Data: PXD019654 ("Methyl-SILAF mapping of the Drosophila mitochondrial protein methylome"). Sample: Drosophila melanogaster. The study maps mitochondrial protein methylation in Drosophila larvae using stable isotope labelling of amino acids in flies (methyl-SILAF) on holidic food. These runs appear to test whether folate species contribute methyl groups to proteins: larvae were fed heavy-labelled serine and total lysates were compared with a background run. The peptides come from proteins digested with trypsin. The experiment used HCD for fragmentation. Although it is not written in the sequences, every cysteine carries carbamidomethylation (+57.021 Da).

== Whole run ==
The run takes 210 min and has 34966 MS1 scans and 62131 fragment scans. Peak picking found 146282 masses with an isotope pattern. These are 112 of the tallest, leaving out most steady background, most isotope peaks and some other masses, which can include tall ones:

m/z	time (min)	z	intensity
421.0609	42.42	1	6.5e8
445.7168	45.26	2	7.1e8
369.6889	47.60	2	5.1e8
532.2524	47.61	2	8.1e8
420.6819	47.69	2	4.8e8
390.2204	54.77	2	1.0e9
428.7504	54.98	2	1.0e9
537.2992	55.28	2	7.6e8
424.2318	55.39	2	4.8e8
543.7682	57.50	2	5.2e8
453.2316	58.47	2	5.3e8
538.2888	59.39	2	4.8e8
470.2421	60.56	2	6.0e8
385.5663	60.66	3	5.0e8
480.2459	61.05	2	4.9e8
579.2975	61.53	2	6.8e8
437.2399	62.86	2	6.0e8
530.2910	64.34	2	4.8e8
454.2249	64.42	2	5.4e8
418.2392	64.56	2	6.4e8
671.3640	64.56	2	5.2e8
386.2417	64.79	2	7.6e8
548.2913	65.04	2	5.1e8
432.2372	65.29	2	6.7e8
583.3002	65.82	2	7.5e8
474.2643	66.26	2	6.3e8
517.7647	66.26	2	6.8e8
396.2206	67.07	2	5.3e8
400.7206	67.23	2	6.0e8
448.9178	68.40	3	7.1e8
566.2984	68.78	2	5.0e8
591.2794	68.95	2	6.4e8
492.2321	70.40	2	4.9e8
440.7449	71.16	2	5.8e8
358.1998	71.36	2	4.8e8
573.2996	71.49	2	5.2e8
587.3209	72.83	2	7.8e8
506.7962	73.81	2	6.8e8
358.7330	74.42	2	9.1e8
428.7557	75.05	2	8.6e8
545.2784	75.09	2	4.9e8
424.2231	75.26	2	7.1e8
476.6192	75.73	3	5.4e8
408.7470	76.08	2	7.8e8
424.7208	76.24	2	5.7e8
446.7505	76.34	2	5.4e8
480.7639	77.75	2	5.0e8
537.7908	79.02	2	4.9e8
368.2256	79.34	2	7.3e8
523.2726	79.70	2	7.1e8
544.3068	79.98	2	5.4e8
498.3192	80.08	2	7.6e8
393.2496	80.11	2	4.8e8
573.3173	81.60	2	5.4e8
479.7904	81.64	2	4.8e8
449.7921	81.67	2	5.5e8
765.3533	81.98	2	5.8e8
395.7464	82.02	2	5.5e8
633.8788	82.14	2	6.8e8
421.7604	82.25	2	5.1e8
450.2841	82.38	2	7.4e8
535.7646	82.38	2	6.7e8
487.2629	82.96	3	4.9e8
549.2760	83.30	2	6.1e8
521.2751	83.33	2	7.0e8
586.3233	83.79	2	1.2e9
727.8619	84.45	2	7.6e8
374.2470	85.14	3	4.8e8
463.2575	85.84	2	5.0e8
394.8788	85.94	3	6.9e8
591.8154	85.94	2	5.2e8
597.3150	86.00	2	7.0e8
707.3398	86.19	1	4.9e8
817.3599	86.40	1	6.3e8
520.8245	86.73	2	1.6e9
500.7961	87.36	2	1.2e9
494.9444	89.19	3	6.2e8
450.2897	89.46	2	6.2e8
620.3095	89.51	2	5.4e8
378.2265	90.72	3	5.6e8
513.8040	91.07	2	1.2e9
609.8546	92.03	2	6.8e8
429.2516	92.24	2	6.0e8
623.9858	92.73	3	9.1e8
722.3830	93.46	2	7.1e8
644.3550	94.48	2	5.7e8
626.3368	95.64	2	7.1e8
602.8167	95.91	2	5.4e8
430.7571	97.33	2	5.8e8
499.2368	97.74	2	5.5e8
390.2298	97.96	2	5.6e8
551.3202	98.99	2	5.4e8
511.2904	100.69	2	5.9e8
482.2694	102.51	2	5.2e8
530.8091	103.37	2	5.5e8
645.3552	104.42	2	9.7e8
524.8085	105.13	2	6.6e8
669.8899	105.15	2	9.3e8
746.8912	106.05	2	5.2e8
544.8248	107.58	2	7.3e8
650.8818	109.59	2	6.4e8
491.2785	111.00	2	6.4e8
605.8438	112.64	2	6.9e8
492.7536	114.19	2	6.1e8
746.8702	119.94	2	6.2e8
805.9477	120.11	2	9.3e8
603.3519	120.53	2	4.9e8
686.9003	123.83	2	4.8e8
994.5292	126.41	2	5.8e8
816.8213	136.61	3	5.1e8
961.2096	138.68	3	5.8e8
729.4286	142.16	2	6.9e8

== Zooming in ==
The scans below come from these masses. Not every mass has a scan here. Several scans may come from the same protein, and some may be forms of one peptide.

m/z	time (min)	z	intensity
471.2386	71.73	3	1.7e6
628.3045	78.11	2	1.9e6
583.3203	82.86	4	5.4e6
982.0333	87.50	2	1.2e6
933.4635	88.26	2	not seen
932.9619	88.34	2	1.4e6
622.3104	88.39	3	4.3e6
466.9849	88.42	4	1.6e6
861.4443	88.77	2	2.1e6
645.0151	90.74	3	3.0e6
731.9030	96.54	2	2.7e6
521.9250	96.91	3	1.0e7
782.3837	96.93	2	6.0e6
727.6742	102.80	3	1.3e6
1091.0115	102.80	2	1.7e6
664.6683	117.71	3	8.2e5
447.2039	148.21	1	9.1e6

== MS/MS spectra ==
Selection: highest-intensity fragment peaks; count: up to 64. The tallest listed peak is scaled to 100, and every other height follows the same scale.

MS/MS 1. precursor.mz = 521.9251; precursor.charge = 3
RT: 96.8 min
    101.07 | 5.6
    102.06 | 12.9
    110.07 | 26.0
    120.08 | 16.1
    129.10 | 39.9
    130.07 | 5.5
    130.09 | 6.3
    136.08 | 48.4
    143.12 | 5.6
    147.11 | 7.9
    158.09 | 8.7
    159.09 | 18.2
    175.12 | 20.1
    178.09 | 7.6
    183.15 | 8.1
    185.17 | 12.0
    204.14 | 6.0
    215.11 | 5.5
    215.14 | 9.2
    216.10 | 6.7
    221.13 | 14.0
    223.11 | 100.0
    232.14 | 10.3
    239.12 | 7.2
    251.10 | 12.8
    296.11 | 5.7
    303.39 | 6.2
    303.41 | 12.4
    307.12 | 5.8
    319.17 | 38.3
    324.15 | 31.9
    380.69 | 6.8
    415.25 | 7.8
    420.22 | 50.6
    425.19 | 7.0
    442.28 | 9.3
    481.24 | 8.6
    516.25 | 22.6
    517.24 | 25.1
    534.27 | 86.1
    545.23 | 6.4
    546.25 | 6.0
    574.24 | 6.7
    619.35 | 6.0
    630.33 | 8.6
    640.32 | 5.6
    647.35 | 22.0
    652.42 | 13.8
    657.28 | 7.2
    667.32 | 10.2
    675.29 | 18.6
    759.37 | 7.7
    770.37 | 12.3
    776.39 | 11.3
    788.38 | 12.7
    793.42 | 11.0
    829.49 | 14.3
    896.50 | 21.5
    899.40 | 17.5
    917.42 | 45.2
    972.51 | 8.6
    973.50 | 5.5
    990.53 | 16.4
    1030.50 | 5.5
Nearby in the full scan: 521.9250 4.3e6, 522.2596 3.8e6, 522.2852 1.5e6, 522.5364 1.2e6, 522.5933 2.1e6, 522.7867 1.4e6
Labelled peaks:
  175.12 y1 +R
  232.14 y2 +G
  319.17 y3 +S
  420.22 y4 +T
  534.27 y5 +N
  647.35 y6 +I
  776.39 y7 +E
  990.53 y9 +TL
  251.10 b2 +SY
  574.24 b4 +WH
  675.29 b5 +T
  788.38 b6 +L
  917.42 b7 +E
  1030.50 b8 +I
  158.09 y1-17
  215.11 y2-17
  517.24 y5-17
  630.33 y6-17
  759.37 y7-17
  972.51 y9-18
  973.50 y9-17
  657.28 b5-18
  770.37 b6-18
  899.40 b7-18
  223.11 a2
  546.25 a4
  516.25 precursor-17^3
  215.14 TL internal
  216.10 NT internal
  239.12 HT internal
  324.15 WH internal
  425.19 WHT internal
  481.24 HTLE internal
  102.06 imm(E)
  110.07 imm(H)
  136.08 imm(Y)
  159.09 imm(W)
Rank 1: SYWHTLEINTSGR (firm)

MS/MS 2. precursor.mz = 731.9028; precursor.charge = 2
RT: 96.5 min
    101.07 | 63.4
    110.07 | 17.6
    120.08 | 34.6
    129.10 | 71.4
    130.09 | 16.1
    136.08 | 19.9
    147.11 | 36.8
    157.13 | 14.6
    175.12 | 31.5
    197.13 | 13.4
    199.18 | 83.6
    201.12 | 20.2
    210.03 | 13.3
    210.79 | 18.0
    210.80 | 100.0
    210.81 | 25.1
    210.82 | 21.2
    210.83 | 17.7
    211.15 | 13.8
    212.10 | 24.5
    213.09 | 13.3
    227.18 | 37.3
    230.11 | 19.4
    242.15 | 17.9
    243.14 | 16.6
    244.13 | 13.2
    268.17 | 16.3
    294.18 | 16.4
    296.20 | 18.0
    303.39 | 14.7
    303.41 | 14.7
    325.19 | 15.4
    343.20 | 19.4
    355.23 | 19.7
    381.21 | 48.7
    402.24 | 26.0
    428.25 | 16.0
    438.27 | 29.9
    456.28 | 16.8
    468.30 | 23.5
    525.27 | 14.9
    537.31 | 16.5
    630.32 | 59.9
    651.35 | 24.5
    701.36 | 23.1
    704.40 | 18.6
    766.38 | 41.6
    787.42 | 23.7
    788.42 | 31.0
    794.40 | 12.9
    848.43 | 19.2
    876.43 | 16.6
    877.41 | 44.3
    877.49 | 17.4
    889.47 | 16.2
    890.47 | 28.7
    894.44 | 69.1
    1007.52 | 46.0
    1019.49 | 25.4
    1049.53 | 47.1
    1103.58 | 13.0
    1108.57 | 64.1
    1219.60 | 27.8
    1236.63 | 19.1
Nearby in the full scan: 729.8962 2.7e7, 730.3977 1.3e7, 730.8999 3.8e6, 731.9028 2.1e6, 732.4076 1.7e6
Labelled peaks:
  147.11 y1 +K
  294.18 y2 +F
  381.21 y3 +S
  537.31 y5 +GV
  651.35 y6 +N
  766.38 y7 +D
  894.44 y8 +Q
  1007.52 y9 +I
  1108.57 y10 +T
  1236.63 y11 +Q
  227.18 b2 +LL
  355.23 b3 +Q
  456.28 b4 +T
  129.10 y1-18
  130.09 y1-17
  876.43 y8-18
  877.41 y8-17
  1219.60 y11-17
  438.27 b4-18
  199.18 a2
  244.13 GVS internal
  325.19 LQT-18 internal
  343.20 LQT internal
  101.07 imm(Q)
  120.08 imm(F)
Rank 1: LLQTIQDNGVSFK (firm)

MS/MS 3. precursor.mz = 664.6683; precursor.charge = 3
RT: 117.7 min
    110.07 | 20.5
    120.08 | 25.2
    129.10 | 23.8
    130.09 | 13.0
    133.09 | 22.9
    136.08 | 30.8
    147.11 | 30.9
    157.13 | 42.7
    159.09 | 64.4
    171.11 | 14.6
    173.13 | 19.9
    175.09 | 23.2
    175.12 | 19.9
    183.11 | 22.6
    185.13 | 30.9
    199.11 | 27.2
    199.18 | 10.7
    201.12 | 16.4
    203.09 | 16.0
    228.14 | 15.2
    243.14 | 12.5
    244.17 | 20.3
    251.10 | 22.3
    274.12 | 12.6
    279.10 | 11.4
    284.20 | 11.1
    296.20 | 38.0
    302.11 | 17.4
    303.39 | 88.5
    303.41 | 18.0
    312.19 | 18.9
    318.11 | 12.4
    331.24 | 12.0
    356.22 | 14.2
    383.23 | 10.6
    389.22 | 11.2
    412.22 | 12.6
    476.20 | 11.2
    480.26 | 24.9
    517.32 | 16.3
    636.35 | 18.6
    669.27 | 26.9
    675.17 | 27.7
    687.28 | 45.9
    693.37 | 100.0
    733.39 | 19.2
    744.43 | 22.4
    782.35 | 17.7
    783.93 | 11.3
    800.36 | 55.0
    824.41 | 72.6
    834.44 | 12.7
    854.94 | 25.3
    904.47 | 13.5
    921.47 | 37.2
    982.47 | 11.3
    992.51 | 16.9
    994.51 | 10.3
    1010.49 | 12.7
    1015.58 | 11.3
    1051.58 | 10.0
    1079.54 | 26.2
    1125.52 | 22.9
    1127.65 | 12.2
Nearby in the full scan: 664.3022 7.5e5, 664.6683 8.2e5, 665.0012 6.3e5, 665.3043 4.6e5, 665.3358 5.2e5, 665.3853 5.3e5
Labelled peaks:
  147.11 y1 +K
  331.24 y3 +AI
  517.32 y4 +W
  733.39 y6 +SE
  834.44 y7 +T
  921.47 y8 +S
  992.51 y9 +A
  1079.54 y10 +S
  687.28 b6
  800.36 b7 +I
  129.10 y1-18
  130.09 y1-17
  669.27 b6-18
  782.35 b7-18
  982.47 b9-18
  110.07 imm(H)
  120.08 imm(F)
  159.09 imm(W)
Rank 1: HFEN(deam)GTILSASTSEWAIK (good)

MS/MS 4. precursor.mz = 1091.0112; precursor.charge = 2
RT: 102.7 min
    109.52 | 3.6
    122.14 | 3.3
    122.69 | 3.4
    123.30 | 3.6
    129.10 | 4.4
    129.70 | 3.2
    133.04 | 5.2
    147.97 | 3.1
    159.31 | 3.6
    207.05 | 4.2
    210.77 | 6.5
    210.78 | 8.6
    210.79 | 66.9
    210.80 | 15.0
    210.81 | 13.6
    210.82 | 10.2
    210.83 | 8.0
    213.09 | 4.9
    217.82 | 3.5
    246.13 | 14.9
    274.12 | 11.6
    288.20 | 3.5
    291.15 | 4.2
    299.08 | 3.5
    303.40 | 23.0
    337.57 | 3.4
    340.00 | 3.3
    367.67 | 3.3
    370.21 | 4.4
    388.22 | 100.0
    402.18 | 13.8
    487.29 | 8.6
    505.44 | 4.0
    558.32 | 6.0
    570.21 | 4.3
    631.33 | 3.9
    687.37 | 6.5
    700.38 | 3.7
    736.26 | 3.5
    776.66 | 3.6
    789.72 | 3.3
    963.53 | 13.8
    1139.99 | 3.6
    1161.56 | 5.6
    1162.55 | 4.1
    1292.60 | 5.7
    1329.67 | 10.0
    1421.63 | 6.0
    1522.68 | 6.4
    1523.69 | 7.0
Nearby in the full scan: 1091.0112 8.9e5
Labelled peaks:
  388.22 y4
  487.29 y5 +V
  558.32 y6 +A
  687.37 y7 +E
  1161.56 y11
  1292.60 y12 +M
  1421.63 y13 +E
  1522.68 y14 +T
  274.12 b2 +CL
  402.18 b3 +Q
  129.10 y1-18
  370.21 y4-18
  133.04 a1
  246.13 a2
  1523.69 y14+i
Rank 1: CLQSGITEMTCNVEAVPGSK (firm)

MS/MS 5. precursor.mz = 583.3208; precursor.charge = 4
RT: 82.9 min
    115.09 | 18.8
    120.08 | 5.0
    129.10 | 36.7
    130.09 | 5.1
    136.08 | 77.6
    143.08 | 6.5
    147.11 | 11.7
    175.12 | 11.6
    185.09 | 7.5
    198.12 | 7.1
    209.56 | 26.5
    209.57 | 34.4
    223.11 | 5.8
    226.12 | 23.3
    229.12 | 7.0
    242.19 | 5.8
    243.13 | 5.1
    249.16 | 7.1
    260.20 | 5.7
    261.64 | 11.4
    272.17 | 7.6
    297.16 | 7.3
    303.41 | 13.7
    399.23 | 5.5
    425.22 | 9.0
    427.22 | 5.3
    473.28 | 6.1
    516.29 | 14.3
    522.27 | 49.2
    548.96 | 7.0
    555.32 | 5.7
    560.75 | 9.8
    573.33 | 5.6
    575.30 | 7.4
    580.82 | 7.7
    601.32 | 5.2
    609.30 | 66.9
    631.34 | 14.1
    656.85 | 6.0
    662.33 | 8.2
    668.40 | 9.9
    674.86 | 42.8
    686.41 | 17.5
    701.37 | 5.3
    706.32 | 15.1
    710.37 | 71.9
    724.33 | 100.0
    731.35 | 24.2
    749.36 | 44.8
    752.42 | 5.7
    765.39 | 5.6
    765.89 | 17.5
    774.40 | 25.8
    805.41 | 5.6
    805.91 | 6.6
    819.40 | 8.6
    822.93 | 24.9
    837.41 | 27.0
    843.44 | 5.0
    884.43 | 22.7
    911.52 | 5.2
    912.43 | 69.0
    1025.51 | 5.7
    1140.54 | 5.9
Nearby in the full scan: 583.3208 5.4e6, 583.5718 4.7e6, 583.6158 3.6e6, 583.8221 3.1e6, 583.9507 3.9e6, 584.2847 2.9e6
Labelled peaks:
  175.12 y1 +R
  272.17 y2 +P
  516.29 y8^2
  580.82 y9^2 +E
  631.34 y10^2 +T
  674.86 y11^2 +S
  710.37 y12^2 +A
  774.40 y13^2 +Q
  822.93 y14^2 +P
  548.96 y14^3
  242.19 b2 +IK
  686.41 b6
  752.42 y6-17
  701.37 y12-18^2
  765.39 y13-18^2
  765.89 y13-17^2
  668.40 b6-18
  297.16 PQA internal
  136.08 imm(Y)
Rank 1: IKELTTPQASTEYVINRNPR (firm)
Another precursor seems to contribute: ASRPYSSYLDSPSYR [z=3] - y3 425.22, y4 522.27, b5 575.30, y5 609.30, b6 662.33, y6 724.33, b7 749.36, y7 837.41, b8 912.43, b9 1025.51, b10 1140.54

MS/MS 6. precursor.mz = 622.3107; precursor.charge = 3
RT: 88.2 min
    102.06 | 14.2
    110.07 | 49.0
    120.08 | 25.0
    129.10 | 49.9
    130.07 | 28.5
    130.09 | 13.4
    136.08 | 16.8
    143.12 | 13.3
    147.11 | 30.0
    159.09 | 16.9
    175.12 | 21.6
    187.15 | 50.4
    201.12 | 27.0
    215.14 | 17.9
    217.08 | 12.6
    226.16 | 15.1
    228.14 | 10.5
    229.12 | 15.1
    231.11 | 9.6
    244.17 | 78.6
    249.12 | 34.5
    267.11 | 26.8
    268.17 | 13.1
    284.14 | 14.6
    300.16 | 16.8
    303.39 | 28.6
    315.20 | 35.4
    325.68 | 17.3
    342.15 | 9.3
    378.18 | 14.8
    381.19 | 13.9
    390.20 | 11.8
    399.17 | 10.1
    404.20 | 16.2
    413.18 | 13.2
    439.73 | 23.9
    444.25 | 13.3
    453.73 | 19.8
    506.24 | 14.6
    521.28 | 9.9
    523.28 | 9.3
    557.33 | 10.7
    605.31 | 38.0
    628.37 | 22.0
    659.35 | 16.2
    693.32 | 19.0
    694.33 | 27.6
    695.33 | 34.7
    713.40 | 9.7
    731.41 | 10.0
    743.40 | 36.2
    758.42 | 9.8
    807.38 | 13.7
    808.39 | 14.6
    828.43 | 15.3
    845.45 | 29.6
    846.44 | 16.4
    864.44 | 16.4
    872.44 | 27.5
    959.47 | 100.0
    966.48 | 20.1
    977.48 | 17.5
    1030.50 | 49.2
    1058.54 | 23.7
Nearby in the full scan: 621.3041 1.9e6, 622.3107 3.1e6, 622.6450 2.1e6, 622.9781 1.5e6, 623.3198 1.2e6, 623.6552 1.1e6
Labelled peaks:
  147.11 y1 +K
  244.17 y2 +P
  315.20 y3 +A
  444.25 y4 +E
  557.33 y5 +L
  628.37 y6 +A
  743.40 y7 +D
  872.44 y8 +E
  959.47 y9 +S
  1058.54 y10 +V
  864.44 y15^2
  267.11 b2 +HE
  807.38 b6
  404.20 b6^2
  453.73 b7^2 +V
  129.10 y1-18
  130.09 y1-17
  226.16 y2-18
  378.18 b3-17
  300.16 DAL internal
  413.18 PWE internal
  102.06 imm(E)
  110.07 imm(H)
  159.09 imm(W)
Rank 1: HEKPWEVSEDALEAPK (firm)

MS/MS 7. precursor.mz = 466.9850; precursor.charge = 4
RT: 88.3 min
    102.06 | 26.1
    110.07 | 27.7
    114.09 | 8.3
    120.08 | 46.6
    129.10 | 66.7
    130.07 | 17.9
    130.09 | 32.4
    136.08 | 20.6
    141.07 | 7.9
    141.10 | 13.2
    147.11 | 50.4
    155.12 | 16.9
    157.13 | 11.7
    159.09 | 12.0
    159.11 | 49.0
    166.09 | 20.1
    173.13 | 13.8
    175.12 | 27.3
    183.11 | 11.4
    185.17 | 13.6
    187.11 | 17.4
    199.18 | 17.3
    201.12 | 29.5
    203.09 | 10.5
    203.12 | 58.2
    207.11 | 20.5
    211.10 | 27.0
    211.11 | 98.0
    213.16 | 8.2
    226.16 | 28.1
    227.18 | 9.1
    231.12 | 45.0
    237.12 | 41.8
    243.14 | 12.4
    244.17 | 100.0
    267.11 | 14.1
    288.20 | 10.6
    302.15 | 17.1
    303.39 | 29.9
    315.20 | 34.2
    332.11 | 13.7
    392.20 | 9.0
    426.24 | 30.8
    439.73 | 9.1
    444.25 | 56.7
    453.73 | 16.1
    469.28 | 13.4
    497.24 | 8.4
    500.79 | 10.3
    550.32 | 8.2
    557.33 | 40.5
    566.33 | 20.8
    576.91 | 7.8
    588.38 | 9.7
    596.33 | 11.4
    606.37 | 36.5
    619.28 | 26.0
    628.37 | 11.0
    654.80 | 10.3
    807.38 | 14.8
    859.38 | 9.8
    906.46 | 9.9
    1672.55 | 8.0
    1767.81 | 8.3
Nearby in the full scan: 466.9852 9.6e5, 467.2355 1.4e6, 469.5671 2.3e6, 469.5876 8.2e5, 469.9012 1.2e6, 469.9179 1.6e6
The same neutral mass as scan 6, at another charge and at about the same time. Recurring here: that scan's b6, b7^2, y1, y2, y3, y4, y5 and y6.
Labelled peaks:
  147.11 y1 +K
  244.17 y2 +P
  315.20 y3 +A
  444.25 y4 +E
  557.33 y5 +L
  628.37 y6 +A
  267.11 b2 +HE
  807.38 b6
  906.46 b7 +V
  453.73 b7^2
  497.24 b8^2 +S
  619.28 b10^2 +ED
  654.80 b11^2 +A
  129.10 y1-18
  130.09 y1-17
  226.16 y2-18
  426.24 y4-18
  332.11 SED internal
  102.06 imm(E)
  110.07 imm(H)
  159.09 imm(W)
Rank 1: HEKPWEVSEDALEAPK (firm)

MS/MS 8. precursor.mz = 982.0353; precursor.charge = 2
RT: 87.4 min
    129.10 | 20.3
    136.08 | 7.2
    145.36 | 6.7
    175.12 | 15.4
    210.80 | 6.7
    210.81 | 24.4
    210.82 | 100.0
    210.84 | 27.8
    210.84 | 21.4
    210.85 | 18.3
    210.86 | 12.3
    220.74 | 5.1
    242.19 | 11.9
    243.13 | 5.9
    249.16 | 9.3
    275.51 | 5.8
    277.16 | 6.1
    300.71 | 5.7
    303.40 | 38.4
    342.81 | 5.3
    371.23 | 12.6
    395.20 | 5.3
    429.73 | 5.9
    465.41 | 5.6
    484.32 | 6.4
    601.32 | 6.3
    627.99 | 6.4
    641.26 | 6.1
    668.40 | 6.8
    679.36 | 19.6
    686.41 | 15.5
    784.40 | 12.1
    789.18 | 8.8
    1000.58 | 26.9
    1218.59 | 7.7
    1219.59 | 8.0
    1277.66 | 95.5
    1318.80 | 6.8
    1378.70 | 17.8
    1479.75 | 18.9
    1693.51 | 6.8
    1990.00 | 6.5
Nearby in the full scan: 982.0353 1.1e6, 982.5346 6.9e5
Compared with scan 5, this peptide measures about 367.20 Da lighter. The peaks in common include scan 5's b2, b6 and y1.
Labelled peaks:
  175.12 y1 +R
  1277.66 y11
  1378.70 y12 +T
  1479.75 y13 +T
  242.19 b2 +IK
  371.23 b3 +E
  484.32 b4 +L
  686.41 b6 +TT
  668.40 b6-18
  136.08 imm(Y)
Rank 1: IKELTTPQASTEYVINR (good)

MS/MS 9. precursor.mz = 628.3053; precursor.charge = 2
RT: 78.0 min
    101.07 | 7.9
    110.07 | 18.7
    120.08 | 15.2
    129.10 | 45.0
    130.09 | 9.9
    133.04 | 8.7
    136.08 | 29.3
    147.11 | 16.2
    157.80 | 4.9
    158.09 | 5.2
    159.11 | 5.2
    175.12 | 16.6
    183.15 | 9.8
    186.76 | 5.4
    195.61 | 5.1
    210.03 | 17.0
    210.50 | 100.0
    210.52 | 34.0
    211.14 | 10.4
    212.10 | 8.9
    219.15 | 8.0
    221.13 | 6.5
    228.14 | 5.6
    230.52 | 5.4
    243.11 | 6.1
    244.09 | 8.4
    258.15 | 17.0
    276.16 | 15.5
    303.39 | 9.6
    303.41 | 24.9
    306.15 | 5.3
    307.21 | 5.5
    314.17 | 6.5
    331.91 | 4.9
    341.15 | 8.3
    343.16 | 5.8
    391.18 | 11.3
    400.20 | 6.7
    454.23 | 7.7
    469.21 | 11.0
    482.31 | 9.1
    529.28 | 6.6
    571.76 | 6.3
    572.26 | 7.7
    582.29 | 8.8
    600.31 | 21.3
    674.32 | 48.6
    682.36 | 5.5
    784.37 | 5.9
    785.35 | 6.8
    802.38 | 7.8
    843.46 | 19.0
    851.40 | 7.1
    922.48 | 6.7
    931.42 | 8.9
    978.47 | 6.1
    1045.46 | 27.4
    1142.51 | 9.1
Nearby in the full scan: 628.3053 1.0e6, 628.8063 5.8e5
Labelled peaks:
  147.11 y1 +K
  276.16 y2 +E
  391.18 y3 +D
  674.32 y5 +PW
  802.38 y6 +Q
  931.42 y7 +E
  1045.46 y8 +N
  1142.51 y9 +P
  571.76 y9^2
  211.14 b2 +LP
  454.23 b4 +NE
  582.29 b5 +Q
  129.10 y1-18
  130.09 y1-17
  258.15 y2-18
  784.37 y6-18
  785.35 y6-17
  183.15 a2
  341.15 PNE internal
  469.21 PNEQ internal
  101.07 imm(Q)
  572.26 y9^2+i
Rank 1: LPNEQPWDEK (firm)

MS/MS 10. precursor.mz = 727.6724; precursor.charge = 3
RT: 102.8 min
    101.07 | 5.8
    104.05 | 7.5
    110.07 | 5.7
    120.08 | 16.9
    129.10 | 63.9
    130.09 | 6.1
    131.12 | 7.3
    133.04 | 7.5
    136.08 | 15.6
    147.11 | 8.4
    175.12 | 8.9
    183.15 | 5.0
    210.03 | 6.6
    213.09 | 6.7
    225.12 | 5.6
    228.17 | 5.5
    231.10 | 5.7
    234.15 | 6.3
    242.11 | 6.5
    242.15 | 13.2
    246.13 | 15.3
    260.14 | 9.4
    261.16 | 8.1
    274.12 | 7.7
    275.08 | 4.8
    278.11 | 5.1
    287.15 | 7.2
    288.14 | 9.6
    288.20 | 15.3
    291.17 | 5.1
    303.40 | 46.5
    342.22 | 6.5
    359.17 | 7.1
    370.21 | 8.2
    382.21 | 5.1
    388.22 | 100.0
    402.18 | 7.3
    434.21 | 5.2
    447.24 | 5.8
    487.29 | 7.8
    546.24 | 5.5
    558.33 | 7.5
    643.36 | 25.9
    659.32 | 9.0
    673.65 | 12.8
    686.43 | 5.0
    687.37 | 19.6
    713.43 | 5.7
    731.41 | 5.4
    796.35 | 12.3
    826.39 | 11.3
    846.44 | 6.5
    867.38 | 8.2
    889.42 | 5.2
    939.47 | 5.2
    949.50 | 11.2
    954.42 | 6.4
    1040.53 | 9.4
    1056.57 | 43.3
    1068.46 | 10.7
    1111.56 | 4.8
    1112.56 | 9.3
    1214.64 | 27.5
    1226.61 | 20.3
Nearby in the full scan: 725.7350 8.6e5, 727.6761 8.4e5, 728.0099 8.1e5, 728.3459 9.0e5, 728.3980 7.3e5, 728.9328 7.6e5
Same neutral mass as scan 4, in a different charge state and at about the same time. Shared peaks include that scan's b2, b3, y4, y5, y6 and y7.
Labelled peaks:
  147.11 y1 +K
  234.15 y2 +S
  291.17 y3 +G
  388.22 y4 +P
  487.29 y5 +V
  558.33 y6 +A
  687.37 y7 +E
  274.12 b2 +CL
  402.18 b3 +Q
  546.24 b5 +SG
  659.32 b6 +I
  889.42 b8 +TE
  129.10 y1-18
  130.09 y1-17
  370.21 y4-18
  133.04 a1
  246.13 a2
  242.11 PGS internal
  101.07 imm(Q)
  104.05 imm(M)
Rank 1: CLQSGITEMTCNVEAVPGSK (firm)
Another precursor seems to contribute: VKNYGINFAWNK [z=2] - b2 228.17, y2 261.16, b3 342.22, y3 447.24, y8 949.50, y9 1112.56, y10 1226.61

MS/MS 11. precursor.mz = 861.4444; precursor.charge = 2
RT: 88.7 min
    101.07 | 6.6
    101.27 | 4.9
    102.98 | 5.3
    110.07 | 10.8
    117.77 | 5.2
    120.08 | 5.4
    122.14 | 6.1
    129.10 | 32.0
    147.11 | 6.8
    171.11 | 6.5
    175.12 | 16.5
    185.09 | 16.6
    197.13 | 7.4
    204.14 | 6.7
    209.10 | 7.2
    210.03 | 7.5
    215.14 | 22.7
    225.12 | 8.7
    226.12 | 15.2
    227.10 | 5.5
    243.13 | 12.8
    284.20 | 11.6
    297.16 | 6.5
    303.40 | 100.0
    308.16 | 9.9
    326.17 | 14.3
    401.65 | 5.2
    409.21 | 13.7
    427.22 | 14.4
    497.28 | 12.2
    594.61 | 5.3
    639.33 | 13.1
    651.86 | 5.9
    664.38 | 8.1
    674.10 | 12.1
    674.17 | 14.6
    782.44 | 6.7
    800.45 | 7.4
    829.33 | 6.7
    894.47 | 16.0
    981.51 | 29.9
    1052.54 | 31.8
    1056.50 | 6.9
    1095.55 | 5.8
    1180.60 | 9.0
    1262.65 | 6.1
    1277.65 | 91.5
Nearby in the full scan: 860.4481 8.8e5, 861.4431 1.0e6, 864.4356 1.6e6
Relative to scan 8, the neutral mass is about 241.18 Da lighter. The peaks in common include that scan's y1 and y11. Moved by the same mass: that scan's b4 to 243.13 (b2 here).
Labelled peaks:
  175.12 y1 +R
  664.38 y5
  894.47 y7 +TE
  981.51 y8 +S
  1052.54 y9 +A
  1180.60 y10 +Q
  1277.65 y11 +P
  639.33 y11^2
  243.13 b2 +EL
  225.12 b2-18
  326.17 b3-18
  427.22 b4-18
  215.14 a2
  226.12 PQ internal
  297.16 PQA internal
  101.07 imm(Q)
Rank 1: ELTTPQASTEYVINR (firm)

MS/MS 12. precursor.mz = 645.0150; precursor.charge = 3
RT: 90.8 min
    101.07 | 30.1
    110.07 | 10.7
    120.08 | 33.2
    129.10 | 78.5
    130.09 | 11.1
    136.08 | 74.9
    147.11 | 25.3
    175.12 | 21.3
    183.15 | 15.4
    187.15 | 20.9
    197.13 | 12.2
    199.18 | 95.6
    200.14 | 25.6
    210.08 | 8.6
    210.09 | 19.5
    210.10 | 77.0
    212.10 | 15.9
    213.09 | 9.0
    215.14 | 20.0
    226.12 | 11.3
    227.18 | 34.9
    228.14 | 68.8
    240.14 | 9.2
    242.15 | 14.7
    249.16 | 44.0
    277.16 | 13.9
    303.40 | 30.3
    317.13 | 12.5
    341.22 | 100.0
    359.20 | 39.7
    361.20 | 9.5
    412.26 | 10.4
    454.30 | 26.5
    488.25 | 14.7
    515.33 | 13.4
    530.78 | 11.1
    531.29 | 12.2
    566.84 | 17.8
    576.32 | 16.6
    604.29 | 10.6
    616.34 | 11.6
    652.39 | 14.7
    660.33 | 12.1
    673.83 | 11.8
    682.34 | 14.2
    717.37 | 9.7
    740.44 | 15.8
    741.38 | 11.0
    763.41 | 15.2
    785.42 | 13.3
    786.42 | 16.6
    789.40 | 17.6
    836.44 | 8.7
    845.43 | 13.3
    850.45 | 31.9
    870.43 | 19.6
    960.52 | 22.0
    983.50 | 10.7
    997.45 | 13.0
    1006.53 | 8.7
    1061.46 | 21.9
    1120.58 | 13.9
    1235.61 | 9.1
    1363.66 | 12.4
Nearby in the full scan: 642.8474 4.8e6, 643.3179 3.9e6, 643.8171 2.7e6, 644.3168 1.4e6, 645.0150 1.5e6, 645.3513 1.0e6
Labelled peaks:
  175.12 y1 +R
  359.20 y3 +PS
  488.25 y4 +E
  616.34 y5 +K
  763.41 y6 +F
  850.45 y7 +S
  1006.53 y9 +GV
  1120.58 y10 +N
  1235.61 y11 +D
  1363.66 y12 +Q
  682.34 y12^2
  789.40 y14^2 +TI
  227.18 b2 +LL
  673.83 y12-17^2
  199.18 a2
  101.07 imm(Q)
  120.08 imm(F)
Rank 1: LLQTIQDNGVSFKEPSR as its M+1 isotope (firm)

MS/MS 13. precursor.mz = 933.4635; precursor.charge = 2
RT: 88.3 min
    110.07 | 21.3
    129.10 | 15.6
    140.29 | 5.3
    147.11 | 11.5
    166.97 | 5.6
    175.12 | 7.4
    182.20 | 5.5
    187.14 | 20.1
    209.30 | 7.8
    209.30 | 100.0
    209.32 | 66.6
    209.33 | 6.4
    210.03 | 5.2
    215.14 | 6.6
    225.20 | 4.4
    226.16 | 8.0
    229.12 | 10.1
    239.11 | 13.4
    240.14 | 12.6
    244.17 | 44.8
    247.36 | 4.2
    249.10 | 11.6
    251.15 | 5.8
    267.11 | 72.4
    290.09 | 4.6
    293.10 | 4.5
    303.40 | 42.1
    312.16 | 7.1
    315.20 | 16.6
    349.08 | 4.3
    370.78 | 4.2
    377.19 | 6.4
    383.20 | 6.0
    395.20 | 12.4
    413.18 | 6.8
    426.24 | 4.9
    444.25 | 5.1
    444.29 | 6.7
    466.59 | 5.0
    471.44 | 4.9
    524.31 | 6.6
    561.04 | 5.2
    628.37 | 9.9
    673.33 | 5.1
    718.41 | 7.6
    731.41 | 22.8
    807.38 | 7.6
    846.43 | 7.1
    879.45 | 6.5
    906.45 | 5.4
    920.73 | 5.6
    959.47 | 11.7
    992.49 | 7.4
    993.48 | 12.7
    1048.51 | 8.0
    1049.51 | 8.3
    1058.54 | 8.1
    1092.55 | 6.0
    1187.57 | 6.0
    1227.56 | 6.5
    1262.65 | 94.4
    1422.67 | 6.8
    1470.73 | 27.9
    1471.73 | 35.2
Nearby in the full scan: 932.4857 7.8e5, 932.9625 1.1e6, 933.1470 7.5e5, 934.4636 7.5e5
Labelled peaks:
  147.11 y1 +K
  244.17 y2 +P
  315.20 y3 +A
  444.25 y4 +E
  628.37 y6 +AL
  959.47 y9 +SED
  1058.54 y10 +V
  1187.57 y11 +E
  1470.73 y13 +PW
  267.11 b2 +HE
  395.20 b3 +K
  807.38 b6 +PWE
  906.45 b7 +V
  993.48 b8 +S
  129.10 y1-18
  226.16 y2-18
  426.24 y4-18
  249.10 b2-18
  377.19 b3-18
  239.11 a2
  413.18 PWE internal
  110.07 imm(H)
  1471.73 y13+i
Rank 1: HEKPWEVSEDALEAPK as its M+1 isotope (firm)

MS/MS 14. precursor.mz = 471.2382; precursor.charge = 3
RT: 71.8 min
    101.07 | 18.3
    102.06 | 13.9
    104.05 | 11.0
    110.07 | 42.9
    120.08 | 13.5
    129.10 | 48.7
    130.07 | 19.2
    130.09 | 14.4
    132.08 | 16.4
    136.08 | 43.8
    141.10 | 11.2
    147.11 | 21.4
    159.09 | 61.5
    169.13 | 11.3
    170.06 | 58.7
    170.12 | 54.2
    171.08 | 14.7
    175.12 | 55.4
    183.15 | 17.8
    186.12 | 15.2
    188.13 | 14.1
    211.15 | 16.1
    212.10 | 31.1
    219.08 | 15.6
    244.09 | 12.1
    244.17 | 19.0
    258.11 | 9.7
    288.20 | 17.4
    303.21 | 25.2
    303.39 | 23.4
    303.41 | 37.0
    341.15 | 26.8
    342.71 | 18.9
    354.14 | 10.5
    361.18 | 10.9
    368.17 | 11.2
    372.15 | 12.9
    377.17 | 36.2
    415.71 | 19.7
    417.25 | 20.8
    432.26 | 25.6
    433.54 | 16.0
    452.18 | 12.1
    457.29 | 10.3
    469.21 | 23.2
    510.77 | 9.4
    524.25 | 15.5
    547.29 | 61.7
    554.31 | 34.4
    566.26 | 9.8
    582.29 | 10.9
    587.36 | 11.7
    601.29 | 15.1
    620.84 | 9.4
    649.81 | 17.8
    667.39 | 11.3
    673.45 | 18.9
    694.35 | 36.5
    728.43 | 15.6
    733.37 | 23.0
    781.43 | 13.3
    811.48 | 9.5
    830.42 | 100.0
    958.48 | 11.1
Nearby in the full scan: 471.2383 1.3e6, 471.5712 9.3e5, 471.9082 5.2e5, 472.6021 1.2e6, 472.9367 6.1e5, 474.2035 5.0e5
Against scan 9, the neutral mass is about 156.10 Da heavier. The peaks in common include that scan's b2 and b5. Moved by the same mass: scan 9's y1 to 303.21 (y2 here), y2 to 432.26 (y3 here), y3 to 547.29 (y4 here), y5 to 830.42 (y6 here), y6 to 958.48 (y7 here).
Labelled peaks:
  175.12 y1 +R
  303.21 y2 +K
  432.26 y3 +E
  547.29 y4 +D
  733.37 y5 +W
  830.42 y6 +P
  415.71 y6^2
  958.48 y7 +Q
  601.29 y9^2 +NE
  649.81 y10^2 +P
  433.54 y10^3
  211.15 b2 +LP
  582.29 b5 +NEQ
  183.15 a2
  341.15 PNE internal
  354.14 NEQ-18 internal
  372.15 NEQ internal
  469.21 PNEQ internal
  566.26 PNEQP internal
  101.07 imm(Q)
  102.06 imm(E)
  159.09 imm(W)
Rank 1: LPNEQPWDEKR (firm)

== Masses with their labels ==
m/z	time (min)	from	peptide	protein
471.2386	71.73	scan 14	LPNEQPWDEKR	mRpL18
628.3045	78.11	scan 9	LPNEQPWDEK	mRpL18
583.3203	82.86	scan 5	IKELTTPQASTEYVINRNPR	mRpL18
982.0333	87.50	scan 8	IKELTTPQASTEYVINR	mRpL18
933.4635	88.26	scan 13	HEKPWEVSEDALEAPK as its M+1 isotope	mRpL18
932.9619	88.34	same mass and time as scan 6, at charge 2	HEKPWEVSEDALEAPK	mRpL18
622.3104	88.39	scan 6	HEKPWEVSEDALEAPK	mRpL18
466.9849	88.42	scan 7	HEKPWEVSEDALEAPK	mRpL18
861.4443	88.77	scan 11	ELTTPQASTEYVINR	mRpL18
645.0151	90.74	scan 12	LLQTIQDNGVSFKEPSR as its M+1 isotope	mRpL18
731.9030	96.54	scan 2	LLQTIQDNGVSFK	mRpL18
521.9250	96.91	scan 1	SYWHTLEINTSGR	mRpL18
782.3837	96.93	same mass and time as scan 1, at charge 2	SYWHTLEINTSGR	mRpL18
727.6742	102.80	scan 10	CLQSGITEMTCNVEAVPGSK	mRpL18
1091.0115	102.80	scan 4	CLQSGITEMTCNVEAVPGSK	mRpL18
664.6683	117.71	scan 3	HFEN(deam)GTILSASTSEWAIK	mRpL18
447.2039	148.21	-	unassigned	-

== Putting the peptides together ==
- Scans 1, 2, 3, 4, 5, 6, 7, 8, 9, 10, 11, 12, 13 and 14: 11 peptides of Large ribosomal subunit protein uL18m (mRpL18, Q7JVK1). These scans cover residues 17-36, 58-70, 78-95, 118-137 and 141-184 of its 186 residues.